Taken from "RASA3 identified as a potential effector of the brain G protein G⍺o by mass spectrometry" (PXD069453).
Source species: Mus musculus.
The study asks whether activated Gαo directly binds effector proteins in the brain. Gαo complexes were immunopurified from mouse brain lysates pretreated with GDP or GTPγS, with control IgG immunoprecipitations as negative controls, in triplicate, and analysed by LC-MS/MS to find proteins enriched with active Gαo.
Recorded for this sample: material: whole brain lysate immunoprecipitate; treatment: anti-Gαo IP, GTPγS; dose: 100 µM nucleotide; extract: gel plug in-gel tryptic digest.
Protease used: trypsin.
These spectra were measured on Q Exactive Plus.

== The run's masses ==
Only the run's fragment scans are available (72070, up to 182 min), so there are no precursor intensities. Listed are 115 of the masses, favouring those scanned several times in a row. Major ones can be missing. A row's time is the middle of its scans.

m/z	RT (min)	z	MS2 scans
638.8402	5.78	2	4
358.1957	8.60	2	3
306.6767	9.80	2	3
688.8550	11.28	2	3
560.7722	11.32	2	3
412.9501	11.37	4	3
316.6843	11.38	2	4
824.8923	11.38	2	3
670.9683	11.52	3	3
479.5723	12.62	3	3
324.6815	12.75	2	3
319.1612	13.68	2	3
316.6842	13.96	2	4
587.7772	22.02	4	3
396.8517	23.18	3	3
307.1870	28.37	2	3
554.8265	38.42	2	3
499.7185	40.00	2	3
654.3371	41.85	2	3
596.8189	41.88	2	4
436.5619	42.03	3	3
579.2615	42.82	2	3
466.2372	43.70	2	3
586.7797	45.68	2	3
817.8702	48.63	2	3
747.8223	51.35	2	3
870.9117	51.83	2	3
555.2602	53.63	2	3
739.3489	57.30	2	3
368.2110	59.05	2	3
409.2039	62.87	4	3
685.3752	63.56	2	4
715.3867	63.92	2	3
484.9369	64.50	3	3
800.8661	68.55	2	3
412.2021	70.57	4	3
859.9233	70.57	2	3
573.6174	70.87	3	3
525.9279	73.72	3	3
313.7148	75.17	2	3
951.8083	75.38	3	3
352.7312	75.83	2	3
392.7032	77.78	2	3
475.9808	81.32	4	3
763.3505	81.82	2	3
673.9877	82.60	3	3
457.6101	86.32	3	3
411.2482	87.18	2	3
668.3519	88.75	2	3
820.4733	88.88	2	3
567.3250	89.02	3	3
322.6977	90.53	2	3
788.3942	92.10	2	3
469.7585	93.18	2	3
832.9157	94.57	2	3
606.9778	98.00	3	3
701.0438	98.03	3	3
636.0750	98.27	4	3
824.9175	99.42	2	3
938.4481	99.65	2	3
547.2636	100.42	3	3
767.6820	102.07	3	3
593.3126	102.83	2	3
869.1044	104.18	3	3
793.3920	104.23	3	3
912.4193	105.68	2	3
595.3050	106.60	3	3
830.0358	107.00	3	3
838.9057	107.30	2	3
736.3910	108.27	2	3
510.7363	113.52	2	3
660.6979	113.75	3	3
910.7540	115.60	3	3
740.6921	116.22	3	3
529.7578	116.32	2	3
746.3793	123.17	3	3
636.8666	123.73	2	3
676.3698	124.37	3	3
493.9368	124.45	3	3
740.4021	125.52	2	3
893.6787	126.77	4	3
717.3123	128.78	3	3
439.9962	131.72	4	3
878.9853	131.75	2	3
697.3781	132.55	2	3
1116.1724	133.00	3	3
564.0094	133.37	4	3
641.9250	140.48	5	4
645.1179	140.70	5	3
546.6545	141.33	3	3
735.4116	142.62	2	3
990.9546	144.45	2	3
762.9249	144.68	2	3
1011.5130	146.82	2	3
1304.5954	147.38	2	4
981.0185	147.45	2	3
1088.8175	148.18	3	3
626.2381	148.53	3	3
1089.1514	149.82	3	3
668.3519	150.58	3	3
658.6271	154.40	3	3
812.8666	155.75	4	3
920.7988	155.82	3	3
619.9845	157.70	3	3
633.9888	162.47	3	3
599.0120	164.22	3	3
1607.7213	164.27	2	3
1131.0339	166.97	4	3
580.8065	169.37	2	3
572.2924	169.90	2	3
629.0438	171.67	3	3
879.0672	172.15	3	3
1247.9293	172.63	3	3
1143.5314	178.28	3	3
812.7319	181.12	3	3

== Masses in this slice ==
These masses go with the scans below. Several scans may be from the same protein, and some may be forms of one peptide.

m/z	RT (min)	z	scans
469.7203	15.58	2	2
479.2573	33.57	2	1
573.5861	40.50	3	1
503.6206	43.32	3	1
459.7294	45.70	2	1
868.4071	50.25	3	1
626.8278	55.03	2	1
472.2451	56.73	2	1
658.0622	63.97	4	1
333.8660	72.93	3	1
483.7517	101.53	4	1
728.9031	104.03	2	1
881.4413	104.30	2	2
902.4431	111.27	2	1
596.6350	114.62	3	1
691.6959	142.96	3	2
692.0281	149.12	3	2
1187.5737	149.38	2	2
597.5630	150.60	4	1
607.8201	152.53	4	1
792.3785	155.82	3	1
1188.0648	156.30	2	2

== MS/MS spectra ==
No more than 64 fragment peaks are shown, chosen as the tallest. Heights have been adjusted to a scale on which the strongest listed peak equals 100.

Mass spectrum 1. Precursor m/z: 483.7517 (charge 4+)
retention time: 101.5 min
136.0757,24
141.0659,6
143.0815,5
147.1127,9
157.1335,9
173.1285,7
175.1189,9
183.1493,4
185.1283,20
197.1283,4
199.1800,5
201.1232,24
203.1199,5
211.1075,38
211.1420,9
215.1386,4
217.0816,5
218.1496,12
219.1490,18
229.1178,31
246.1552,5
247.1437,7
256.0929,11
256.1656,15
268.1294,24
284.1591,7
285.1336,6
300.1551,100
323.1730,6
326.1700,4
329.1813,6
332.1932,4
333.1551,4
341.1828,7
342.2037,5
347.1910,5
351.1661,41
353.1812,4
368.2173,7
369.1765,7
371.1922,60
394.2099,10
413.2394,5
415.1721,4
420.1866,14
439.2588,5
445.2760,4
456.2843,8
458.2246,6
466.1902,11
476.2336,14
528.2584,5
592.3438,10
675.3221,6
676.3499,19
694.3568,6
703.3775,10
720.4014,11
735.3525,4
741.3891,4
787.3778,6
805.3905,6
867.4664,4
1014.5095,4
Ions assigned: -
Peptide: no confident match

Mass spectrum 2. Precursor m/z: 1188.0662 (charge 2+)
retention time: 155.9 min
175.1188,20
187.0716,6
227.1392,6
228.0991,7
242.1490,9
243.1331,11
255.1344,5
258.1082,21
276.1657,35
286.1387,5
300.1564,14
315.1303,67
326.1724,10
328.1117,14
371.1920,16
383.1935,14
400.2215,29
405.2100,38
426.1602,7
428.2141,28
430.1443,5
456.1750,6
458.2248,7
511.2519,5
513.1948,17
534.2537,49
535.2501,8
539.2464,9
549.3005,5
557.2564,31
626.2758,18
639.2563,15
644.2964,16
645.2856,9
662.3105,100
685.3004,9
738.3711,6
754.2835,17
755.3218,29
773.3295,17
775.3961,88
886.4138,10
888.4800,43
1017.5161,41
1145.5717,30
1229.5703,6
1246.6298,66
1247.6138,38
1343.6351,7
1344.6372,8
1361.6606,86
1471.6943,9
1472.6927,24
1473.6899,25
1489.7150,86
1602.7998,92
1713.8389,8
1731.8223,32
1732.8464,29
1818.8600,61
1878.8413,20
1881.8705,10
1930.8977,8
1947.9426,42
Ions assigned: {"y_1 +R": 175.1188, "y_2 +T": 276.1657, "y_3 +E": 405.2100, "y_4 +E": 534.2537, "y_5 +Q": 662.3105, "y_6 +L": 775.3961, "y_7 +L": 888.4800, "y_8 +E": 1017.5161, "y_9 +Q": 1145.5717, "y_10 +T": 1246.6298, "y_11 +D": 1361.6606, "y_12 +Q": 1489.7150, "y_13 +L": 1602.7998, "y_14 +Q[+0.9840]": 1731.8223, "y_15 +S": 1818.8600, "y_16 +E": 1947.9426, "b_2 +DA": 187.0716, "b_3 +A": 258.1082, "b_4 +G": 315.1303, "b_5 +L": 428.2141, "b_6 +E": 557.2564, "b_7 +S": 644.2964, "b_8 +Q[+0.9840]": 773.3295, "b_9 +L": 886.4138, "b_16": 1713.8389, "y_5-NH3": 645.2856, "y_11-H2O": 1343.6351, "y_11-NH3": 1344.6372, "y_12-H2O": 1471.6943, "y_12-NH3": 1472.6927, "y_16-NH3": 1930.8977, "b_6-H2O": 539.2464, "b_7-H2O": 626.2758, "b_8-H2O": 755.3218, "a_5": 400.2215, "internal LQ": 242.1490, "internal LE": 243.1331, "internal GLE": 300.1564, "internal Q[+0.9840]LQ": 371.1920, "internal SQ[+0.9840]LQ": 458.2248, "y_12-NH3 isotope": 1473.6899}
Peptide: DAAGLESQ[+0.9840]LQDTQELLQEETR, 0.99
Source protein: Myosin-10 (Myh10, Q61879)

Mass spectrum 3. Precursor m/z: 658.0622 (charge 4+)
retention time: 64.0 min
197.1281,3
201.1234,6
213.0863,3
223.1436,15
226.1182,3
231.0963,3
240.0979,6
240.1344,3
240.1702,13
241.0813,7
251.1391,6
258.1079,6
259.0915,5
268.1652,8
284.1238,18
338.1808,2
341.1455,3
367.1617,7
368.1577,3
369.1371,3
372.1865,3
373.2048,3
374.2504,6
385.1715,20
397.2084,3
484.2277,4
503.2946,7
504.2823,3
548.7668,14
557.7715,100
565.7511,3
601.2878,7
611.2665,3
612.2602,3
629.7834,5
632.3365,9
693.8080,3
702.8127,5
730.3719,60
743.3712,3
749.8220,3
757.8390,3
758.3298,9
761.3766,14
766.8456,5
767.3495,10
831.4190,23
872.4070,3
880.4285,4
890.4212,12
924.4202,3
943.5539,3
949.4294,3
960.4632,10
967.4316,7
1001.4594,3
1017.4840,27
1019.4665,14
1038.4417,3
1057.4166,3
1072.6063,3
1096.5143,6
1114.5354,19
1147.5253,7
Ions assigned: {"y_3 +ARK": 374.2504, "y_4 +E": 503.2946, "y_5 +E": 632.3365, "y_6 +E": 761.3766, "y_7 +E": 890.4212, "y_8 +E": 1019.4665, "y_9 +Q": 1147.5253, "y_11++ +EQ": 702.8127, "y_12++ +Q": 766.8456, "b_2 +[+26.0157]-QL": 268.1652, "b_3 +E": 397.2084, "y_6-H2O": 743.3712, "y_6-H2O++": 372.1865, "y_7-H2O": 872.4070, "y_8-H2O": 1001.4594, "y_9-NH3++": 565.7511, "y_10-NH3++": 629.7834, "y_11-H2O++": 693.8080, "y_12-H2O++": 757.8390, "y_12-NH3++": 758.3298, "b_2-NH3": 251.1391, "b_8-NH3": 967.4316, "b_8-NH3++": 484.2277, "a_2": 240.1702}
Peptide: [+26.0157]-QLEEEKNSLQEQQEEEEEARK, 0.85
Source protein: Myosin-10 (Myh10, Q61879)

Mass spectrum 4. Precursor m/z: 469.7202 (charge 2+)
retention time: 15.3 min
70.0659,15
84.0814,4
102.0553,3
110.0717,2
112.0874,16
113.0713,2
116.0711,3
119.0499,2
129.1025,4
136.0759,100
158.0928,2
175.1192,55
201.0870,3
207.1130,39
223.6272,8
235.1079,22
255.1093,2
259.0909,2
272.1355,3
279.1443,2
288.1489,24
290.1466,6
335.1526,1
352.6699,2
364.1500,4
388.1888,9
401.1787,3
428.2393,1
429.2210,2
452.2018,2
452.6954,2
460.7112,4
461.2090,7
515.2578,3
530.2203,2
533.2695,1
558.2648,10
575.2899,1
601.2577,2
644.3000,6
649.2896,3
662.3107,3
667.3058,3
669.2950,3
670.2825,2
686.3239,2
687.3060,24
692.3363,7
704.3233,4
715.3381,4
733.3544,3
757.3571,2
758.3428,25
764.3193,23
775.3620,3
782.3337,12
Ions assigned: {"y_1 +R": 175.1192, "y_2 +D": 290.1466, "y_4 +ER": 575.2899, "y_4++": 288.1489, "y_5++ +E": 352.6699, "y_6 +A": 775.3620, "y_6++": 388.1888, "b_2 +YA": 235.1079, "b_3 +E": 364.1500, "b_5 +ER": 649.2896, "b_6 +D": 764.3193, "y_1-NH3": 158.0928, "y_2-H2O": 272.1355, "y_3-H2O": 428.2393, "y_3-NH3": 429.2210, "y_4-NH3": 558.2648, "y_4-H2O++": 279.1443, "y_5-H2O": 686.3239, "y_5-NH3": 687.3060, "y_6-H2O": 757.3571, "y_6-NH3": 758.3428, "a_2": 207.1130, "prec-H2O++": 460.7112, "prec-NH3++": 461.2090, "internal AE": 201.0870, "internal EE": 259.0909, "internal ERD": 401.1787, "internal EERD": 530.2203, "imm(E)": 102.0553, "imm(R-NH3)": 112.0874, "imm(Y)": 136.0759}
Peptide: YAEERDR, 0.98
Source protein: Myosin-10 (Myh10, Q61879) (or a close relative)

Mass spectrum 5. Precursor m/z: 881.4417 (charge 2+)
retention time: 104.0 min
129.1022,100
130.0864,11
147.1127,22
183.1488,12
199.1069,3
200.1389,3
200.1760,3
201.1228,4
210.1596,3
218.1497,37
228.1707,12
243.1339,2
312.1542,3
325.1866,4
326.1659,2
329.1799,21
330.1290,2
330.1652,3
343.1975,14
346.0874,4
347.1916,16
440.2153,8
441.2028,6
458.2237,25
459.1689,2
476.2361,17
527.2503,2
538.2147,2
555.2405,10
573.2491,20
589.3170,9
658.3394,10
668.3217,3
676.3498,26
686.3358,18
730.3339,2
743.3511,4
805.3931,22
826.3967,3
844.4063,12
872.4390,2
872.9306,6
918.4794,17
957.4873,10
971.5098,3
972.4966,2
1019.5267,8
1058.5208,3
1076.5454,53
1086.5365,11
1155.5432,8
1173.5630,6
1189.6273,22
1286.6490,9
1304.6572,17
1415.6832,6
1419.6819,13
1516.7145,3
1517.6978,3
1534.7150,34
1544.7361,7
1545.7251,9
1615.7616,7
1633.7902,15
Ions assigned: {"y_1 +K": 147.1127, "y_2 +A": 218.1497, "y_3 +E": 347.1916, "y_4 +E": 476.2361, "y_5 +L": 589.3170, "y_6 +S": 676.3498, "y_7 +E": 805.3931, "y_8 +I": 918.4794, "y_9 +T": 1019.5267, "y_10 +G": 1076.5454, "y_11 +L": 1189.6273, "y_12 +D": 1304.6572, "y_13 +D": 1419.6819, "y_14 +D": 1534.7150, "y_15 +V": 1633.7902, "b_2 +KV": 228.1707, "b_3 +D": 343.1975, "b_4 +D": 458.2237, "b_5 +D": 573.2491, "b_6 +L": 686.3358, "b_7 +G": 743.3511, "b_8 +T": 844.4063, "b_9 +I": 957.4873, "b_10 +E": 1086.5365, "b_11 +S": 1173.5630, "b_12 +L": 1286.6490, "b_13 +E": 1415.6832, "b_14 +E": 1544.7361, "b_15 +A": 1615.7616, "y_1-H2O": 129.1022, "y_1-NH3": 130.0864, "y_2-H2O": 200.1389, "y_2-NH3": 201.1228, "y_3-H2O": 329.1799, "y_3-NH3": 330.1652, "y_6-H2O": 658.3394, "y_14-H2O": 1516.7145, "y_14-NH3": 1517.6978, "b_2-H2O": 210.1596, "b_3-H2O": 325.1866, "b_3-NH3": 326.1659, "b_4-H2O": 440.2153, "b_4-NH3": 441.2028, "b_5-H2O": 555.2405, "b_6-H2O": 668.3217, "b_8-H2O": 826.3967, "b_11-H2O": 1155.5432, "a_2": 200.1760, "prec-H2O++": 872.4390, "prec-NH3++": 872.9306, "internal IE": 243.1339, "internal VDD": 330.1290, "internal DDD": 346.0874, "internal DDDL": 459.1689}
Peptide: KVDDDLGTIESLEEAK, 0.99
Source protein: Myosin-10 (Myh10, Q61879)

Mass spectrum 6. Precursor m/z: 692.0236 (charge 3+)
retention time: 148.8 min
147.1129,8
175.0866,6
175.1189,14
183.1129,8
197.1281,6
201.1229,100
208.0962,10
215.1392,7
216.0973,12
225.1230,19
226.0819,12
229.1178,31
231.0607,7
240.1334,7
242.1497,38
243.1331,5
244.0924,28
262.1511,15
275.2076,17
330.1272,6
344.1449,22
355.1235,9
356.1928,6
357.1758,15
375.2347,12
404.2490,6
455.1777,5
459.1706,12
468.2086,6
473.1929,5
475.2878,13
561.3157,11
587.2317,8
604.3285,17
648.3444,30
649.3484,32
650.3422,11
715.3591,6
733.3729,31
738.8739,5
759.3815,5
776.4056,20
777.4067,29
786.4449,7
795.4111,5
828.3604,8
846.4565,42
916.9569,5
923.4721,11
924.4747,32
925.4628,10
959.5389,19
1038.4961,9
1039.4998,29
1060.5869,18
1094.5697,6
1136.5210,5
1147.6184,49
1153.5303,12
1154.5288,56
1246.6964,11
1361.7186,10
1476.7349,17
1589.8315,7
Ions assigned: {"y_1 +K": 147.1129, "y_2 +K": 275.2076, "y_3 +E": 404.2490, "y_4 +A": 475.2878, "y_5 +E": 604.3285, "y_6 +E": 733.3729, "y_7 +L": 846.4565, "y_8 +L": 959.5389, "y_9 +T": 1060.5869, "y_10 +S": 1147.6184, "y_11 +V": 1246.6964, "y_12 +N[+0.9840]": 1361.7186, "y_13 +D": 1476.7349, "y_13++": 738.8739, "y_14 +L": 1589.8315, "y_14++": 795.4111, "y_16++ +NE": 916.9569, "b_2 +LQ": 242.1497, "b_3 +N": 356.1928, "y_6-H2O": 715.3591, "b_2-NH3": 225.1230, "b_4-NH3": 468.2086, "internal DN[+0.9840]V": 330.1272, "internal LDN[+0.9840]": 344.1449, "internal NEL": 357.1758, "internal EEAE": 459.1706}
Peptide: LQNELDN[+0.9840]VSTLLEEAEKK, 0.98
Source protein: Myosin-10 (Myh10, Q61879)

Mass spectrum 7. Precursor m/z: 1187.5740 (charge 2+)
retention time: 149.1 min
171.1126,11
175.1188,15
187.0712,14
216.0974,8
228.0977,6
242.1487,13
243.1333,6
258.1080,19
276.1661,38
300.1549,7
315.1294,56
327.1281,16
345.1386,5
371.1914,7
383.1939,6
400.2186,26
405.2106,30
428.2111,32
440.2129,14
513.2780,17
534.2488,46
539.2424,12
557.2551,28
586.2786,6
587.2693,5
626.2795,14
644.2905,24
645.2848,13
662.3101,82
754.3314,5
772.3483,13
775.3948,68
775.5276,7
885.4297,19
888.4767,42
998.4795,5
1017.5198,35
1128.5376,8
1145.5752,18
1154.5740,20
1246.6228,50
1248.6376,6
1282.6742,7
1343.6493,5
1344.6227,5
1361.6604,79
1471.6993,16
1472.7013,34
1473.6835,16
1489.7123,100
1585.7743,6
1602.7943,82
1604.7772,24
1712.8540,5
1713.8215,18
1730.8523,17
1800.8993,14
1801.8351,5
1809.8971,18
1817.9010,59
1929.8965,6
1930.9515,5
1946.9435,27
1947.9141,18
Compared with scan 2, this peptide measures about 0.98 Da lighter. Shared peaks include scan 2's y_6, y_7, y_8, y_9, y_10, y_11, y_12 and y_13. Shifted by that mass: that scan's b_8 to 772.3483, b_9 to 885.4297, y_14 to 1730.8523, y_15 to 1817.9010, y_16 to 1946.9435.
Ions assigned: {"y_1 +R": 175.1188, "y_2 +T": 276.1661, "y_3 +E": 405.2106, "y_4 +E": 534.2488, "y_5 +Q": 662.3101, "y_6 +L": 775.3948, "y_7 +L": 888.4767, "y_8 +E": 1017.5198, "y_9 +Q": 1145.5752, "y_10 +T": 1246.6228, "y_11 +D": 1361.6604, "y_12 +Q": 1489.7123, "y_13 +L": 1602.7943, "y_14 +Q": 1730.8523, "y_15 +S": 1817.9010, "y_16 +E": 1946.9435, "b_2 +DA": 187.0712, "b_3 +A": 258.1080, "b_4 +G": 315.1294, "b_5 +L": 428.2111, "b_6 +E": 557.2551, "b_7 +S": 644.2905, "b_8 +Q": 772.3483, "b_9 +L": 885.4297, "y_5-NH3": 645.2848, "y_11-H2O": 1343.6493, "y_11-NH3": 1344.6227, "y_12-H2O": 1471.6993, "y_13-NH3": 1585.7743, "y_14-NH3": 1713.8215, "y_16-NH3": 1929.8965, "b_6-H2O": 539.2424, "b_7-H2O": 626.2795, "b_8-H2O": 754.3314, "a_5": 400.2186, "internal GL": 171.1126, "internal SQ": 216.0974, "internal QL": 242.1487, "internal LE": 243.1333, "internal GLE": 300.1549, "internal ESQ-H2O": 327.1281, "internal ESQ": 345.1386, "internal QEL": 371.1914}
Peptide: DAAGLESQLQDTQELLQEETR, 0.99
Source protein: Myosin-10 (Myh10, Q61879)

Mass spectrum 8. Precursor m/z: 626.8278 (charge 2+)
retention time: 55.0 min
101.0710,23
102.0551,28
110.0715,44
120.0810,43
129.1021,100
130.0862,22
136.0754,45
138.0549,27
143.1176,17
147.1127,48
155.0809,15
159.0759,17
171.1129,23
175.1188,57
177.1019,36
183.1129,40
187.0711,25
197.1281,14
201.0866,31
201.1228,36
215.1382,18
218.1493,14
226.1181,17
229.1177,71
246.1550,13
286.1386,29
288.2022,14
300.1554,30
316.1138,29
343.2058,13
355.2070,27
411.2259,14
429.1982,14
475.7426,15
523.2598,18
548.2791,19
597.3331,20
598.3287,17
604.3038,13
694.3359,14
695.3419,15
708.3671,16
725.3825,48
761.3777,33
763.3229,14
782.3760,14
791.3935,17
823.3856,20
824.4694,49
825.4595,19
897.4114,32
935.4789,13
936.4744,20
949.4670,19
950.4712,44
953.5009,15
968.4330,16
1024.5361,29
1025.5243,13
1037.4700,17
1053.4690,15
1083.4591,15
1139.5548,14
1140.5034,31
Ions assigned: {"y_1 +K": 147.1127, "y_2 +A": 218.1493, "y_3 +H": 355.2070, "y_5 +EL": 597.3331, "y_6 +Q": 725.3825, "y_7 +V": 824.4694, "y_8 +Q[+0.9840]": 953.5009, "y_9 +A": 1024.5361, "y_10 +D": 1139.5548, "b_2 +LD": 229.1177, "b_3 +A": 300.1554, "b_4 +Q[+0.9840]": 429.1982, "y_1-H2O": 129.1021, "y_1-NH3": 130.0862, "y_6-NH3": 708.3671, "y_8-H2O": 935.4789, "y_8-NH3": 936.4744, "a_2": 201.1228, "internal DAQ[+0.9840]": 316.1138, "imm(Q)": 101.0710, "imm(E)": 102.0551, "imm(H)": 110.0715}
Peptide: LDAQ[+0.9840]VQELHAK, 0.99
Source protein: Myosin-10 (Myh10, Q61879)

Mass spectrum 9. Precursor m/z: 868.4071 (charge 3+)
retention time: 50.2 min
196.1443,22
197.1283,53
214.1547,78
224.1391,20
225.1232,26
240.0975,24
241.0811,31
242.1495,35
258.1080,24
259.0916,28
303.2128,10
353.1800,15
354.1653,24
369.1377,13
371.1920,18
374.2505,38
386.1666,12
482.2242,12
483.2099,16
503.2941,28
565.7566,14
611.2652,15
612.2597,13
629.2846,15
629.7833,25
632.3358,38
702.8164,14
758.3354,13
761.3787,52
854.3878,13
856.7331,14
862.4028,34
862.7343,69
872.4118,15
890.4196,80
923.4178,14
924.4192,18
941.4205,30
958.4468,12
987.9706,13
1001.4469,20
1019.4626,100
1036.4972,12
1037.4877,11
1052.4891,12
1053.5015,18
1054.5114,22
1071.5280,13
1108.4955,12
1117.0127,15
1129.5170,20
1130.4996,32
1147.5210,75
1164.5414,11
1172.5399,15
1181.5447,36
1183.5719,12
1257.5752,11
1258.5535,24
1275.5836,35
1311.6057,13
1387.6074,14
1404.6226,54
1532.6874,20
Against scan 3, the neutral mass is about 26.02 Da lighter. Recurring here: scan 3's y_3, y_4, y_5, y_6, y_7, y_8, y_9 and y_11++. Shifted by that mass: scan 3's b_2 to 242.1495, b_3 to 371.1920.
Ions assigned: {"y_2 +RK": 303.2128, "y_3 +A": 374.2505, "y_4 +E": 503.2941, "y_5 +E": 632.3358, "y_6 +E": 761.3787, "y_7 +E": 890.4196, "y_8 +E": 1019.4626, "y_9 +Q": 1147.5210, "y_10 +Q": 1275.5836, "y_11 +E": 1404.6226, "y_11++": 702.8164, "y_12 +Q": 1532.6874, "y_16++": 987.9706, "y_17++ +E": 1052.4891, "y_18++ +E": 1117.0127, "y_19++ +E": 1181.5447, "b_2 +QL": 242.1495, "b_3 +E": 371.1920, "b_8": 958.4468, "b_9 +L": 1071.5280, "y_7-H2O": 872.4118, "y_8-H2O": 1001.4469, "y_9-H2O": 1129.5170, "y_9-NH3": 1130.4996, "y_9-NH3++": 565.7566, "y_10-H2O": 1257.5752, "y_10-NH3": 1258.5535, "y_10-NH3++": 629.7833, "y_11-NH3": 1387.6074, "y_12-NH3++": 758.3354, "y_18-NH3++": 1108.4955, "b_2-H2O": 224.1391, "b_2-NH3": 225.1232, "b_3-H2O": 353.1800, "b_3-NH3": 354.1653, "b_4-H2O": 482.2242, "b_4-NH3": 483.2099, "b_5-H2O": 611.2652, "b_7-NH3": 854.3878, "b_8-NH3": 941.4205, "b_9-NH3": 1054.5114, "b_11-NH3": 1311.6057, "a_2": 214.1547, "prec-H2O+++": 862.4028, "prec-NH3+++": 862.7343, "internal QE-H2O": 240.0975, "internal EE-H2O": 241.0811, "internal QE": 258.1080, "internal EE": 259.0916, "internal QEQ": 386.1666}
Peptide: QLEEEKNSLQEQQEEEEEARK, 0.99
Source protein: Myosin-10 (Myh10, Q61879)

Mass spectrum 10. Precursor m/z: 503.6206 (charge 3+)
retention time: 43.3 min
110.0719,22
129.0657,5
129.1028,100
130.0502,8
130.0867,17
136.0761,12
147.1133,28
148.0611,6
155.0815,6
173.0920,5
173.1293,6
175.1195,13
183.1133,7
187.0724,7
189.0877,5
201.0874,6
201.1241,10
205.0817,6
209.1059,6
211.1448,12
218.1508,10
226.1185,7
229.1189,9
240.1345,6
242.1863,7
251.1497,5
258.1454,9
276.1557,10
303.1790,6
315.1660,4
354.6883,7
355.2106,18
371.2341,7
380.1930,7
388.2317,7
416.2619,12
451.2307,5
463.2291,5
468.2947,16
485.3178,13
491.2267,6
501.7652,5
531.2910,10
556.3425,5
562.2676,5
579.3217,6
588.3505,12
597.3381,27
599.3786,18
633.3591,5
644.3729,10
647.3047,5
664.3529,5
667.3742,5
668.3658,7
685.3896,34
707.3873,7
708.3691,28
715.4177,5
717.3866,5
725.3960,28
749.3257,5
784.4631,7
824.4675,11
Compared with scan 8, this peptide measures about 256.20 Da heavier. The peaks in common include that scan's y_1, y_2, y_3, y_5, y_6 and y_7. Moved by the same mass: that scan's b_3 to 556.3425 (b_5 here), b_4 to 685.3896 (b_6 here).
Ions assigned: {"y_1 +K": 147.1133, "y_2 +A": 218.1508, "y_3 +H": 355.2106, "y_4 +L": 468.2947, "y_5 +E": 597.3381, "y_6 +Q": 725.3960, "y_7 +V": 824.4675, "b_2++ +KK": 129.1028, "b_5 +LDA": 556.3425, "b_6 +Q[+0.9840]": 685.3896, "b_7 +V": 784.4631, "y_1-NH3": 130.0867, "y_2-NH3": 201.1241, "y_5-H2O": 579.3217, "y_6-H2O": 707.3873, "y_6-NH3": 708.3691, "y_6-NH3++": 354.6883, "b_6-H2O": 667.3742, "b_6-NH3": 668.3658, "internal AQ[+0.9840]-CO": 173.0920, "internal DA": 187.0724, "internal AQ[+0.9840]": 201.0874, "internal HA": 209.1059, "internal LD": 229.1189, "internal KL": 242.1863, "internal LH": 251.1497, "internal ELH": 380.1930, "internal ELHA": 451.2307, "imm(H)": 110.0719}
Peptide: KKLDAQ[+0.9840]VQELHAK, 0.95
Source protein: Myosin-10 (Myh10, Q61879)

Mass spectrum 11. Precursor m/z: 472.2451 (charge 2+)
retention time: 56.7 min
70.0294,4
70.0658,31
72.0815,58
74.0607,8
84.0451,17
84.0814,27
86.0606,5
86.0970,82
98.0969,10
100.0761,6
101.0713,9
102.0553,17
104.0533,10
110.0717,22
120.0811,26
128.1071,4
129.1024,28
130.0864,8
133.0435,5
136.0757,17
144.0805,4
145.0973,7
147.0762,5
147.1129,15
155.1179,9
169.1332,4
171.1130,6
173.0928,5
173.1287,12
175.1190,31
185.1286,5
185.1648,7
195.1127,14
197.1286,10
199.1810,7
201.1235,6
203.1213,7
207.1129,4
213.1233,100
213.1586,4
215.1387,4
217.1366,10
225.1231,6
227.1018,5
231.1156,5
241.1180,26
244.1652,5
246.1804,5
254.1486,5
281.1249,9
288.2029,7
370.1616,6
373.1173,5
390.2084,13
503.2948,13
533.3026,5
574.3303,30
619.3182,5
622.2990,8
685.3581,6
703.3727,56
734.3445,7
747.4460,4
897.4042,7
Ions assigned: {"y_1 +R": 175.1190, "y_3 +SQ": 390.2084, "y_4 +L": 503.2948, "y_5 +A": 574.3303, "y_6 +E": 703.3727, "b_2 +[+26.0157]-DV": 241.1180, "b_3 +E": 370.1616, "y_6-H2O": 685.3581, "a_2": 213.1233, "internal LS-CO": 173.1287, "internal AL": 185.1286, "internal LS": 201.1235, "imm(V)": 72.0815, "imm(E-H2O)": 84.0451, "imm(L/I)": 86.0970, "imm(Q)": 101.0713, "imm(E)": 102.0553}
Peptide: [+26.0157]-DVEALSQR, 0.80
Source protein: Myosin-10 (Myh10, Q61879), if the peptide is right

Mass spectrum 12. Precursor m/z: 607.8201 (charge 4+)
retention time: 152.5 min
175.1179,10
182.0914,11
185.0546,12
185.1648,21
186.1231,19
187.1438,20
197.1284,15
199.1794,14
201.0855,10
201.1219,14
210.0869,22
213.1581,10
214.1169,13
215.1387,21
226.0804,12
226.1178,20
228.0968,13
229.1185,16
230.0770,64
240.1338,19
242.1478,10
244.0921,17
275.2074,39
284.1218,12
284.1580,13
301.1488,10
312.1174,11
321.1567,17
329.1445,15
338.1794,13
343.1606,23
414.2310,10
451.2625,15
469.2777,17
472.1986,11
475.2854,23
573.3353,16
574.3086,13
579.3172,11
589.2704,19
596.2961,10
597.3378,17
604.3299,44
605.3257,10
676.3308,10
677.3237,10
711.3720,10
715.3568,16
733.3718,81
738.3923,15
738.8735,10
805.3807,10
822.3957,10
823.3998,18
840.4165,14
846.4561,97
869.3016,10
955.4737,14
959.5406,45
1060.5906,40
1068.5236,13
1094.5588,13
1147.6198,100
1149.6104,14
Against scan 6, this peptide measures about 354.20 Da heavier. Shared peaks include that scan's y_2, y_4, y_5, y_6, y_7, y_8, y_9 and y_10.
Ions assigned: {"y_2 +KK": 275.2074, "y_4 +AE": 475.2854, "y_5 +E": 604.3299, "y_6 +E": 733.3718, "y_7 +L": 846.4561, "y_8 +L": 959.5406, "y_9 +T": 1060.5906, "y_10 +S": 1147.6198, "y_10++": 574.3086, "y_13++ +DNV": 738.3923, "b_2 +[+42.0106]-AN": 228.0968, "b_4 +KL": 469.2777, "b_5 +Q": 597.3378, "b_6 +N": 711.3720, "b_7 +E": 840.4165, "b_9 +LD": 1068.5236, "y_6-H2O": 715.3568, "y_20-NH3++": 1149.6104, "b_2-H2O": 210.0869, "b_3-H2O": 338.1794, "b_4-H2O": 451.2625, "b_5-H2O": 579.3172, "b_7-H2O": 822.3957, "b_7-NH3": 823.3998, "b_12-NH3++": 676.3308, "internal NV-CO": 186.1231, "internal TL-CO": 187.1438, "internal TL-H2O": 197.1284, "internal EA": 201.0855, "internal LD-CO": 201.1219, "internal NV": 214.1169, "internal TL": 215.1387, "internal NE-H2O": 226.0804, "internal LD": 229.1185, "internal DN": 230.0770, "internal LQ": 242.1478, "internal NE": 244.0921, "internal NVS": 301.1488, "internal DNV": 329.1445, "internal LDN": 343.1606}
Peptide: [+42.0106]-ANKLQNELDNVSTLLEEAEKK, 0.75
Source protein: Myosin-10 (Myh10, Q61879), if the peptide is right

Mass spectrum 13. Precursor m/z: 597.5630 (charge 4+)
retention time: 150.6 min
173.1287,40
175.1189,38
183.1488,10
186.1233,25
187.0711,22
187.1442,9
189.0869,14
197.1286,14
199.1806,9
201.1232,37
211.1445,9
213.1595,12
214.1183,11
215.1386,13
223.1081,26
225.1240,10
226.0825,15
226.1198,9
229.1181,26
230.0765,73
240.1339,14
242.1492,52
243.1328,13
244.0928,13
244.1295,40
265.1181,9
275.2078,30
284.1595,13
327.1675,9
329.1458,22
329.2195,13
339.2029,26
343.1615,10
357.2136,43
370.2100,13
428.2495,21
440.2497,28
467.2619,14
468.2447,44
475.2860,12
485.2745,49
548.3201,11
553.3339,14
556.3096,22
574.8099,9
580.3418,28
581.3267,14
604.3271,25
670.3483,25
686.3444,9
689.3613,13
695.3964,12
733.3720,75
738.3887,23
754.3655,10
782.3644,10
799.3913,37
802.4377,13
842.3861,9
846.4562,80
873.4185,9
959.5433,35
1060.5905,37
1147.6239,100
Compared with scan 6, the neutral mass is about 313.17 Da heavier. Recurring here: that scan's y_2, y_4, y_5, y_6, y_7, y_8, y_9 and y_10.
Ions assigned: {"y_2 +KK": 275.2078, "y_4 +AE": 475.2860, "y_5 +E": 604.3271, "y_6 +E": 733.3720, "y_7 +L": 846.4562, "y_8 +L": 959.5433, "y_9 +T": 1060.5905, "y_10 +S": 1147.6239, "y_13++ +DNV": 738.3887, "b_2 +AN[+0.9840]": 187.0711, "b_4 +KL": 428.2495, "b_5 +Q": 556.3096, "b_6 +N": 670.3483, "b_7 +E": 799.3913, "b_6-NH3++": 327.1675, "b_7-NH3": 782.3644, "internal DNV": 329.1458, "internal LDN": 343.1615, "internal N[+0.9840]KL": 357.2136, "internal N[+0.9840]KLQ": 485.2745}
Peptide: AN[+0.9840]KLQNELDNVSTLLEEAEKK, 0.95
Source protein: Myosin-10 (Myh10, Q61879)

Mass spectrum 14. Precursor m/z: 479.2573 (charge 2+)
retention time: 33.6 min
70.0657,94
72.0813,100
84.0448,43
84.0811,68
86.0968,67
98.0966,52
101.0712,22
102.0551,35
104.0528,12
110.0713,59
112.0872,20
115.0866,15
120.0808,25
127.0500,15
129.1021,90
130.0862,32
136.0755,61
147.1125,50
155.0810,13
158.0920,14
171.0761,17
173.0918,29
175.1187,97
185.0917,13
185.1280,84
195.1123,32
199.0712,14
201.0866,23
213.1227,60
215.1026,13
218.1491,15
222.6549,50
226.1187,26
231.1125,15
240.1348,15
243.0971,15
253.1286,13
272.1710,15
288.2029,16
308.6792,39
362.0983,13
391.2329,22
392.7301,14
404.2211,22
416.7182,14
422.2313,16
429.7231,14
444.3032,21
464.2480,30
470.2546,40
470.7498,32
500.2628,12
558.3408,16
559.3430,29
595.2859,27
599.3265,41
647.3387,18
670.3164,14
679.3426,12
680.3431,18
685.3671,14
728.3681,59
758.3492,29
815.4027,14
Ions assigned: {"y_1 +R": 175.1187, "y_2 +L": 288.2029, "y_3 +R": 444.3032, "y_5++ +GD": 308.6792, "y_7++ +SE": 416.7182, "b_2 +[+26.0157]-VS": 213.1227, "b_6": 670.3164, "y_1-NH3": 158.0920, "y_5-NH3": 599.3265, "y_6-NH3": 728.3681, "y_7-NH3": 815.4027, "b_2-H2O": 195.1123, "a_1": 98.0966, "a_2": 185.1280, "prec-H2O++": 470.2546, "prec-NH3++": 470.7498, "imm(V)": 72.0813, "imm(E-H2O)": 84.0448, "imm(L/I)": 86.0968, "imm(E)": 102.0551, "imm(R-NH3)": 112.0872}
Peptide: [+26.0157]-VSEGDRLR, 0.85
Source protein: Myosin-10 (Myh10, Q61879)

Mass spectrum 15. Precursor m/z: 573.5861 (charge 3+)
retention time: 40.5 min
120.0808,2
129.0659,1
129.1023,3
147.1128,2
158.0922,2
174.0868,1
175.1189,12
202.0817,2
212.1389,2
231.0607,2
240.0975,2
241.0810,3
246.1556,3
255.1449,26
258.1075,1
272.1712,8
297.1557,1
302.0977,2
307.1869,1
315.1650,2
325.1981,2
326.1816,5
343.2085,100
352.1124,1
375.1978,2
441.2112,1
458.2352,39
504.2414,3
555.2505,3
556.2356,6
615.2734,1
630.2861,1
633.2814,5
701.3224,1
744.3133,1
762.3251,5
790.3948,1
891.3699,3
Ions assigned: {"y_1 +R": 175.1189, "y_2 +A": 246.1556, "y_3 +E": 375.1978, "y_4 +E": 504.2414, "y_5 +E": 633.2814, "y_6 +E": 762.3251, "y_7 +E": 891.3699, "b_2 +NS": 202.0817, "b_3 +L": 315.1650, "y_1-NH3": 158.0922, "y_5-H2O": 615.2734, "y_6-H2O": 744.3133, "b_3-H2O": 297.1557, "a_2": 174.0868}
Peptide: NSLQEQQEEEEEAR, 0.99
Source protein: Myosin-10 (Myh10, Q61879)

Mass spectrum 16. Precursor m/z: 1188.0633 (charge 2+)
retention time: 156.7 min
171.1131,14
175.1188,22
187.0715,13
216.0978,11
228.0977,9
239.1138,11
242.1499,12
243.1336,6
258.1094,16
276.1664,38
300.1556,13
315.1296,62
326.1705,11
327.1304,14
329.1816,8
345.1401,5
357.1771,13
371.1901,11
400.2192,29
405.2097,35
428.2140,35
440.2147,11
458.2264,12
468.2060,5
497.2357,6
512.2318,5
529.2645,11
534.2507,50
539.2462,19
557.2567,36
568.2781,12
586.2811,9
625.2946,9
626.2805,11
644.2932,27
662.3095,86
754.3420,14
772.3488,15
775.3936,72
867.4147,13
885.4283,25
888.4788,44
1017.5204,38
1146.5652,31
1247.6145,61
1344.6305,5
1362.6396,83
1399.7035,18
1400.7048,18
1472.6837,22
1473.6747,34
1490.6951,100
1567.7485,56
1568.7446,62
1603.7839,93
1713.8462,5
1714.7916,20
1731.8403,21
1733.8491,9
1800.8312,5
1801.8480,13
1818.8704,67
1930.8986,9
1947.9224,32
The same precursor as scan 2. A modification may sit on another residue here, which would move the fragments between the two sites. Shared peaks include that scan's y_4, y_5, y_6, y_7, y_8, y_14, y_15 and y_16.
Ions assigned: {"y_1 +R": 175.1188, "y_2 +T": 276.1664, "y_3 +E": 405.2097, "y_4 +E": 534.2507, "y_5 +Q": 662.3095, "y_6 +L": 775.3936, "y_7 +L": 888.4788, "y_8 +E": 1017.5204, "y_9 +Q[+0.9840]": 1146.5652, "y_10 +T": 1247.6145, "y_11 +D": 1362.6396, "y_12 +Q": 1490.6951, "y_13 +L": 1603.7839, "y_14 +Q": 1731.8403, "y_15 +S": 1818.8704, "y_16 +E": 1947.9224, "b_2 +DA": 187.0715, "b_3 +A": 258.1094, "b_4 +G": 315.1296, "b_5 +L": 428.2140, "b_6 +E": 557.2567, "b_7 +S": 644.2932, "b_8 +Q": 772.3488, "b_9 +L": 885.4283, "y_11-H2O": 1344.6305, "y_12-H2O": 1472.6837, "y_12-NH3": 1473.6747, "y_15-NH3": 1801.8480, "y_16-NH3": 1930.8986, "b_6-H2O": 539.2462, "b_7-H2O": 626.2805, "b_8-H2O": 754.3420, "b_9-H2O": 867.4147, "a_5": 400.2192, "a_6": 529.2645, "internal GL": 171.1131, "internal SQ": 216.0978, "internal QL": 242.1499, "internal LE": 243.1336, "internal GLE": 300.1556, "internal ESQ-H2O": 327.1304, "internal SQL": 329.1816, "internal ESQ": 345.1401, "internal LQD": 357.1771, "internal LQE": 371.1901, "internal LESQ": 458.2264}
Peptide: DAAGLESQLQDTQ[+0.9840]ELLQEETR, 0.99
Source protein: Myosin-10 (Myh10, Q61879)

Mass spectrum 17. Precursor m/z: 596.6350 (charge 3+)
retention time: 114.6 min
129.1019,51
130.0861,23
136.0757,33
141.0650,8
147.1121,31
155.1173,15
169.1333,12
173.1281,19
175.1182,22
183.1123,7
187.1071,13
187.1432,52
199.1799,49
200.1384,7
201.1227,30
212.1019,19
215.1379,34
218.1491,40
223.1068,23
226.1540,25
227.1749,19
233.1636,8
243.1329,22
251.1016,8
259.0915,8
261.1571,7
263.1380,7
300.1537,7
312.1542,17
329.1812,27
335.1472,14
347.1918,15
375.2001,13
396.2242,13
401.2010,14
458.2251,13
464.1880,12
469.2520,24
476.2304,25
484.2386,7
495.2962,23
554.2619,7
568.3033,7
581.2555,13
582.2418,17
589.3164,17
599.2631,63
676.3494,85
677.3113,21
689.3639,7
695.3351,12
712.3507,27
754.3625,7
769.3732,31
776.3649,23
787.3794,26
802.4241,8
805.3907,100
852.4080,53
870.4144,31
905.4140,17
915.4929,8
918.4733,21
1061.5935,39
Relative to scan 5, this peptide measures about 26.01 Da heavier. The peaks in common include scan 5's y_1, y_2, y_3, y_4, y_5, y_6, y_7 and y_8. Shifted by that mass: scan 5's b_4 to 484.2386, b_5 to 599.2631, b_6 to 712.3507, b_7 to 769.3732, b_8 to 870.4144.
Ions assigned: {"y_1 +K": 147.1121, "y_2 +A": 218.1491, "y_3 +E": 347.1918, "y_4 +E": 476.2304, "y_5 +L": 589.3164, "y_6 +S": 676.3494, "y_7 +E": 805.3907, "y_8 +I": 918.4733, "b_1 +[+26.0157]-K": 155.1173, "b_4 +VDD": 484.2386, "b_5 +D": 599.2631, "b_6 +L": 712.3507, "b_7 +G": 769.3732, "b_8 +T": 870.4144, "y_1-H2O": 129.1019, "y_1-NH3": 130.0861, "y_2-H2O": 200.1384, "y_2-NH3": 201.1227, "y_3-H2O": 329.1812, "y_4-H2O": 458.2251, "y_7-H2O": 787.3794, "b_5-H2O": 581.2555, "b_5-NH3": 582.2418, "b_8-H2O": 852.4080, "internal TI-CO": 187.1432, "internal TI": 215.1379, "internal IE": 243.1329, "internal EE": 259.0915, "internal GTIE": 401.2010}
Peptide: [+26.0157]-KVDDDLGTIESLEEAK, 0.90
Source protein: Myosin-10 (Myh10, Q61879)

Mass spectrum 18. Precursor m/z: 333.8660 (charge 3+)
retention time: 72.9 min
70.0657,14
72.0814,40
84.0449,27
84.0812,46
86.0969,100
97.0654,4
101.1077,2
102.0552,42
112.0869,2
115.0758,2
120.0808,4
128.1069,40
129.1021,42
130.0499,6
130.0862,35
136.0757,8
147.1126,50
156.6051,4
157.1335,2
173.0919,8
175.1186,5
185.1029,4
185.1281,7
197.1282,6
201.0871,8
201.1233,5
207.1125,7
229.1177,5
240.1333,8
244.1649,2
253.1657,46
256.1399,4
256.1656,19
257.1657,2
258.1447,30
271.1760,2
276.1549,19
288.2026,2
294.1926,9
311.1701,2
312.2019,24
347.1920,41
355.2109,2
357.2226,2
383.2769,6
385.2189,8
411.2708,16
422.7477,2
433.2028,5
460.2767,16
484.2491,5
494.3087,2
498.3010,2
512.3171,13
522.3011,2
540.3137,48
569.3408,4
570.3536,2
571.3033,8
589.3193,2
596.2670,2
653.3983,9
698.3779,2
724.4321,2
Ions assigned: {"y_1 +K": 147.1126, "y_2 +E": 276.1549, "y_3 +A": 347.1920, "y_4 +L": 460.2767, "y_5 +E": 589.3193, "y_7++ +RV": 422.7477, "b_2 +[+42.0106]-LR": 312.2019, "b_2++": 156.6051, "b_3 +V": 411.2708, "b_4 +E": 540.3137, "b_5 +L": 653.3983, "b_6 +A": 724.4321, "y_1-H2O": 129.1021, "y_1-NH3": 130.0862, "y_2-H2O": 258.1447, "y_5-H2O": 571.3033, "b_2-H2O": 294.1926, "b_4-H2O": 522.3011, "a_1": 128.1069, "a_3": 383.2769, "a_4": 512.3171, "internal LA-CO": 157.1335, "internal AE-CO": 173.0919, "internal LA": 185.1281, "internal AE": 201.0871, "internal VE-CO": 201.1233, "internal VE": 229.1177, "internal RVE": 385.2189, "internal RVEL": 498.3010, "imm(V)": 72.0814, "imm(E-H2O)": 84.0449, "imm(K-NH3)": 84.0812, "imm(L/I)": 86.0969, "imm(K)": 101.1077, "imm(E)": 102.0552, "imm(R-NH3)": 112.0869}
Peptide: [+42.0106]-LRVELAEK, 0.90
Source protein: Myosin-10 (Myh10, Q61879)

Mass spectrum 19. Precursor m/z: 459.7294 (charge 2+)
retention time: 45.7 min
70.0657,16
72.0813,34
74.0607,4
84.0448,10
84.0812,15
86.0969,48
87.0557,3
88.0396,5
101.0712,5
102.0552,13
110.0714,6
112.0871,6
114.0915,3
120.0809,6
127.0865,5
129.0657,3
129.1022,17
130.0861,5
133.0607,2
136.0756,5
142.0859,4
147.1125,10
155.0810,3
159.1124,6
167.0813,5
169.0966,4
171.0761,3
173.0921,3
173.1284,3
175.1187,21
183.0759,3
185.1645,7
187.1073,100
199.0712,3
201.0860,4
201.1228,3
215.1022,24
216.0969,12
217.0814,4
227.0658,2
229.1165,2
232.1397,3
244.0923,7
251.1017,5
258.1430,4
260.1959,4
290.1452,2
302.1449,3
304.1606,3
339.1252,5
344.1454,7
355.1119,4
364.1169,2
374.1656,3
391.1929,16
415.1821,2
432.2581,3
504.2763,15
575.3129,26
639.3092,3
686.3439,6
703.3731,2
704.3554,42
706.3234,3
Ions assigned: {"y_1 +R": 175.1187, "y_2 +Q[+0.9840]": 304.1606, "y_3 +S": 391.1929, "y_4 +L": 504.2763, "y_5 +A": 575.3129, "y_6 +E": 704.3554, "b_2 +DV": 215.1022, "b_3 +E": 344.1454, "b_4 +A": 415.1821, "y_3-NH3": 374.1656, "y_6-H2O": 686.3439, "a_1": 88.0396, "a_2": 187.1073, "internal EA-CO": 173.0921, "internal LS-CO": 173.1284, "internal EA-H2O": 183.0759, "internal SQ[+0.9840]-H2O": 199.0712, "internal EA": 201.0860, "internal LS": 201.1228, "internal SQ[+0.9840]": 217.0814, "internal VE": 229.1165, "imm(V)": 72.0813, "imm(E-H2O)": 84.0448, "imm(L/I)": 86.0969, "imm(E)": 102.0552, "imm(R-NH3)": 112.0871}
Peptide: DVEALSQ[+0.9840]R, 0.99
Source protein: Myosin-10 (Myh10, Q61879)

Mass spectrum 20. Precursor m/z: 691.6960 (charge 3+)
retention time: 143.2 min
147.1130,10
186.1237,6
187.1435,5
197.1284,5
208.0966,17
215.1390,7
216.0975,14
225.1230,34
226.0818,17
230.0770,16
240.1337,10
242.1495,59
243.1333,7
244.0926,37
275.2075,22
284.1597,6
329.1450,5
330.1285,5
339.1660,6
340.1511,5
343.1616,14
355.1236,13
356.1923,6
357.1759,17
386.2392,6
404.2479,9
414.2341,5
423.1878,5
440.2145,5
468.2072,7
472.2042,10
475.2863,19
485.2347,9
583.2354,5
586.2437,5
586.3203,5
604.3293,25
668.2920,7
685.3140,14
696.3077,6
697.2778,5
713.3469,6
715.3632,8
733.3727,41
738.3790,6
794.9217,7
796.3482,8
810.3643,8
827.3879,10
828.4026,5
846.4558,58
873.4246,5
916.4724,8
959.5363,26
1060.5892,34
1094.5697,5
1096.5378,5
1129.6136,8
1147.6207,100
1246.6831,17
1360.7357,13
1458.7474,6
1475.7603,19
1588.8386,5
Relative to scan 6, this peptide measures about 0.98 Da lighter. The peaks in common include scan 6's y_4, y_5, y_6, y_7, y_8, y_9, y_10 and y_11. Shifted by that mass, divided by the ion's charge: scan 6's y_12 to 1360.7357, y_13 to 1475.7603, y_13++ to 738.3790, y_14 to 1588.8386, y_14++ to 794.9217.
Ions assigned: {"y_1 +K": 147.1130, "y_2 +K": 275.2075, "y_3 +E": 404.2479, "y_4 +A": 475.2863, "y_5 +E": 604.3293, "y_6 +E": 733.3727, "y_7 +L": 846.4558, "y_8 +L": 959.5363, "y_9 +T": 1060.5892, "y_10 +S": 1147.6207, "y_11 +V": 1246.6831, "y_12 +N": 1360.7357, "y_13 +D": 1475.7603, "y_13++": 738.3790, "y_14 +L": 1588.8386, "y_14++": 794.9217, "y_16++ +NE": 916.4724, "b_2 +LQ": 242.1495, "b_3 +N": 356.1923, "b_4 +E": 485.2347, "b_6 +LD": 713.3469, "b_7 +N": 827.3879, "y_3-H2O": 386.2392, "y_5-H2O": 586.3203, "y_6-H2O": 715.3632, "y_10-H2O": 1129.6136, "b_2-NH3": 225.1230, "b_3-NH3": 339.1660, "b_4-NH3": 468.2072, "b_7-NH3": 810.3643, "b_10-H2O": 1096.5378, "internal TL-CO": 187.1435, "internal TL-H2O": 197.1284, "internal TL": 215.1390, "internal NE-CO": 216.0975, "internal NE-H2O": 226.0818, "internal DN": 230.0770, "internal EL": 243.1333, "internal NE": 244.0926, "internal DNV": 329.1450, "internal EEA": 330.1285, "internal LDN": 343.1616, "internal NEL": 357.1759, "internal NELD": 472.2042}
Peptide: LQNELDNVSTLLEEAEKK, 0.99
Source protein: Myosin-10 (Myh10, Q61879)

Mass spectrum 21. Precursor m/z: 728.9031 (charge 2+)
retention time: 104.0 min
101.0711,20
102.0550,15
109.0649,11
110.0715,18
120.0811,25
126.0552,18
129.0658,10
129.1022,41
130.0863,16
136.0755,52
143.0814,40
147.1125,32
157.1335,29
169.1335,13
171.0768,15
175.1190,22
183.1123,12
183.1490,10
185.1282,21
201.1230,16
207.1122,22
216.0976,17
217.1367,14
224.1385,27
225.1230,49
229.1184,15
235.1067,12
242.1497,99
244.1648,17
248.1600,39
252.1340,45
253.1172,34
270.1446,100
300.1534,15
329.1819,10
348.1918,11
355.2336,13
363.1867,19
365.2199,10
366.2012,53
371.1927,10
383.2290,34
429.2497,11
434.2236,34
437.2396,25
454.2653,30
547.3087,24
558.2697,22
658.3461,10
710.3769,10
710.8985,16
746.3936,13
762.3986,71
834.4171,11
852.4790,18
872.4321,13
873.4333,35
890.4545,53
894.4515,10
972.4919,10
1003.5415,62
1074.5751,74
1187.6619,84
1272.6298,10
Ions assigned: {"y_1 +K": 147.1125, "y_2 +T": 248.1600, "y_3 +D": 363.1867, "y_4 +A": 434.2236, "y_5 +L": 547.3087, "y_7 +SQ": 762.3986, "y_8 +Q": 890.4545, "y_9 +L": 1003.5415, "y_10 +A": 1074.5751, "y_11 +L": 1187.6619, "b_1 +[+42.0106]-Q": 171.0768, "b_2 +V": 270.1446, "b_3 +L": 383.2290, "b_4 +A": 454.2653, "y_1-H2O": 129.1022, "y_1-NH3": 130.0863, "y_6-NH3": 658.3461, "y_6-H2O++": 329.1819, "y_8-NH3": 873.4333, "b_2-H2O": 252.1340, "b_2-NH3": 253.1172, "b_3-H2O": 365.2199, "b_3-NH3": 366.2012, "b_4-NH3": 437.2396, "a_1": 143.0814, "a_2": 242.1497, "a_3": 355.2336, "internal LA-CO": 157.1335, "internal LA": 185.1282, "internal QS": 216.0976, "internal LAD": 300.1534, "imm(Q)": 101.0711}
Peptide: [+42.0106]-QVLALQSQLADTK, 0.35
Source protein: Myosin-10 (Myh10, Q61879), if the peptide is right

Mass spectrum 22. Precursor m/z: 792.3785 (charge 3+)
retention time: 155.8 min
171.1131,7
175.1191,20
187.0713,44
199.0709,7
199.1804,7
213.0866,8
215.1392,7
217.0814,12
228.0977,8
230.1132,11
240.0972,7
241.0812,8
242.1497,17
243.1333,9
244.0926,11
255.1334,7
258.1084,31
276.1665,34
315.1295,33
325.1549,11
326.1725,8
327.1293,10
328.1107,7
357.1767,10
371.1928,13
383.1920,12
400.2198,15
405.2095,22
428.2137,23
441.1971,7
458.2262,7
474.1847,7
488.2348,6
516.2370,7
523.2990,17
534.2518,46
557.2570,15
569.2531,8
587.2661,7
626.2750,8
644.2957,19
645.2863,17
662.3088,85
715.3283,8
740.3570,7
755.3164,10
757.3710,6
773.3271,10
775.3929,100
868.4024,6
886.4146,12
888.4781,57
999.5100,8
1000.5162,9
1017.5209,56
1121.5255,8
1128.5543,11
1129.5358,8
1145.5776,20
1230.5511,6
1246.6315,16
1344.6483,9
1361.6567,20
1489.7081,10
The same neutral mass as scan 16, in a different charge state. A modification may sit on another residue here, which would move the fragments between the two sites. The peaks in common include that scan's y_1, y_2, y_3, y_4, y_5, y_6, y_7 and y_8.
Ions assigned: {"y_1 +R": 175.1191, "y_2 +T": 276.1665, "y_3 +E": 405.2095, "y_4 +E": 534.2518, "y_5 +Q": 662.3088, "y_6 +L": 775.3929, "y_7 +L": 888.4781, "y_8 +E": 1017.5209, "y_9 +Q": 1145.5776, "y_10 +T": 1246.6315, "y_11 +D": 1361.6567, "y_12 +Q": 1489.7081, "b_2 +DA": 187.0713, "b_3 +A": 258.1084, "b_4 +G": 315.1295, "b_5 +L": 428.2137, "b_6 +E": 557.2570, "b_8 +SQ[+0.9840]": 773.3271, "b_9 +L": 886.4146, "b_12 +QDT": 1230.5511, "y_4-H2O": 516.2370, "y_5-NH3": 645.2863, "y_8-H2O": 999.5100, "y_9-NH3": 1128.5543, "b_3-H2O": 240.0972, "b_7-H2O": 626.2750, "b_8-H2O": 755.3164, "b_9-H2O": 868.4024, "a_3": 230.1132, "a_5": 400.2198, "internal GL": 171.1131, "internal ES-H2O": 199.0709, "internal LE-CO": 215.1392, "internal ES": 217.0814, "internal LQ": 242.1497, "internal LE": 243.1333, "internal QD": 244.0926, "internal LQD": 357.1767, "internal Q[+0.9840]LQ": 371.1928, "internal SQ[+0.9840]LQ": 458.2262, "internal DTQE": 474.1847, "y_8-H2O isotope": 1000.5162}
Peptide: DAAGLESQ[+0.9840]LQDTQELLQEETR, 0.98
Source protein: Myosin-10 (Myh10, Q61879)

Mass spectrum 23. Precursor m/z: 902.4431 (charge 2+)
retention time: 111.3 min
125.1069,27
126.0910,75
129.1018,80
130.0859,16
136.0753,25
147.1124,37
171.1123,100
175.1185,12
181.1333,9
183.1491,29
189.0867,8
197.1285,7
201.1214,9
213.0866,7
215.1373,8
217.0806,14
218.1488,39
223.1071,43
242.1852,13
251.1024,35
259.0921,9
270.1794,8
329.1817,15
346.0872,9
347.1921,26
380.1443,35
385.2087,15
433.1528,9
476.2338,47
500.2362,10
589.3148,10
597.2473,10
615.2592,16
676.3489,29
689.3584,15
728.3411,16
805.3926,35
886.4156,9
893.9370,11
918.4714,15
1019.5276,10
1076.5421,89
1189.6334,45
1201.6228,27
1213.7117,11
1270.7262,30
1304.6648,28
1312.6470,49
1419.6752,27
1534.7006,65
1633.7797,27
Against scan 5, the neutral mass is about 42.00 Da heavier. Recurring here: that scan's y_8, y_9, y_10, y_11, y_12, y_13, y_14 and y_15. Shifted by that mass: that scan's b_2 to 270.1794, b_3 to 385.2087, b_4 to 500.2362, b_5 to 615.2592, b_6 to 728.3411.
Ions assigned: {"y_1 +K": 147.1124, "y_2 +A": 218.1488, "y_3 +E": 347.1921, "y_4 +E": 476.2338, "y_5 +L": 589.3148, "y_6 +S": 676.3489, "y_7 +E": 805.3926, "y_8 +I": 918.4714, "y_9 +T": 1019.5276, "y_10 +G": 1076.5421, "y_11 +L": 1189.6334, "y_12 +D": 1304.6648, "y_13 +D": 1419.6752, "y_14 +D": 1534.7006, "y_15 +V": 1633.7797, "b_1 +[+42.0106]-K": 171.1123, "b_2 +V": 270.1794, "b_3 +D": 385.2087, "b_4 +D": 500.2362, "b_5 +D": 615.2592, "b_6 +L": 728.3411, "b_8 +GT": 886.4156, "y_1-H2O": 129.1018, "y_1-NH3": 130.0859, "y_2-NH3": 201.1214, "y_3-H2O": 329.1817, "b_5-H2O": 597.2473, "a_2": 242.1852, "prec-NH3++": 893.9370, "internal ES-CO": 189.0867, "internal TI-H2O": 197.1285, "internal TI": 215.1373, "internal ES": 217.0806, "internal EE": 259.0921, "internal DDD": 346.0872}
Peptide: [+42.0106]-KVDDDLGTIESLEEAK, 0.90
Source protein: Myosin-10 (Myh10, Q61879)

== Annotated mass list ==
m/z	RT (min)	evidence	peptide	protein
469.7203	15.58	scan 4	YAEERDR	Myh10 (or a close relative)
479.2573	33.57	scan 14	[+26.0157]-VSEGDRLR	Myh10
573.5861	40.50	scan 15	NSLQEQQEEEEEAR	Myh10
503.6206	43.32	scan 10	KKLDAQ[+0.9840]VQELHAK	Myh10
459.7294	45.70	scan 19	DVEALSQ[+0.9840]R	Myh10
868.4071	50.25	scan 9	QLEEEKNSLQEQQEEEEEARK	Myh10
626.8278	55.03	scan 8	LDAQ[+0.9840]VQELHAK	Myh10
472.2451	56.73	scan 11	[+26.0157]-DVEALSQR (uncertain)	Myh10, if the peptide is right
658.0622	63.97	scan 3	[+26.0157]-QLEEEKNSLQEQQEEEEEARK	Myh10
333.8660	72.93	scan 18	[+42.0106]-LRVELAEK	Myh10
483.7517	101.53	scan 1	not assigned	-
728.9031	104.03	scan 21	[+42.0106]-QVLALQSQLADTK (only a guess)	Myh10, if the peptide is right
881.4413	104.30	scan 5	KVDDDLGTIESLEEAK	Myh10
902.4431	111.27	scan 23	[+42.0106]-KVDDDLGTIESLEEAK	Myh10
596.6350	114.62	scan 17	[+26.0157]-KVDDDLGTIESLEEAK	Myh10
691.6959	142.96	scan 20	LQNELDNVSTLLEEAEKK	Myh10
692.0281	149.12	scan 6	LQNELDN[+0.9840]VSTLLEEAEKK	Myh10
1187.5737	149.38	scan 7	DAAGLESQLQDTQELLQEETR	Myh10
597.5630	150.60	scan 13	AN[+0.9840]KLQNELDNVSTLLEEAEKK	Myh10
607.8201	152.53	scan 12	[+42.0106]-ANKLQNELDNVSTLLEEAEKK (uncertain)	Myh10, if the peptide is right
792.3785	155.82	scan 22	DAAGLESQ[+0.9840]LQDTQELLQEETR	Myh10
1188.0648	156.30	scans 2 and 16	DAAGLESQ[+0.9840]LQDTQELLQEETR	Myh10

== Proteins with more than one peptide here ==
- Scans 2, 3, 4, 5, 6, 7, 8, 9, 10, 13, 14, 15, 16, 17, 18, 19, 20, 22 and 23: 12 peptides of Myosin-10 (Myh10, Q61879). These scans cover residues 1255-1302, 1309-1329, 1340-1360, 1379-1394, 1400-1407 and 1467-1473 of its 1976 residues. 1 of the peptides could also come from a close relative. Scans 11, 12 and 21 may belong here too.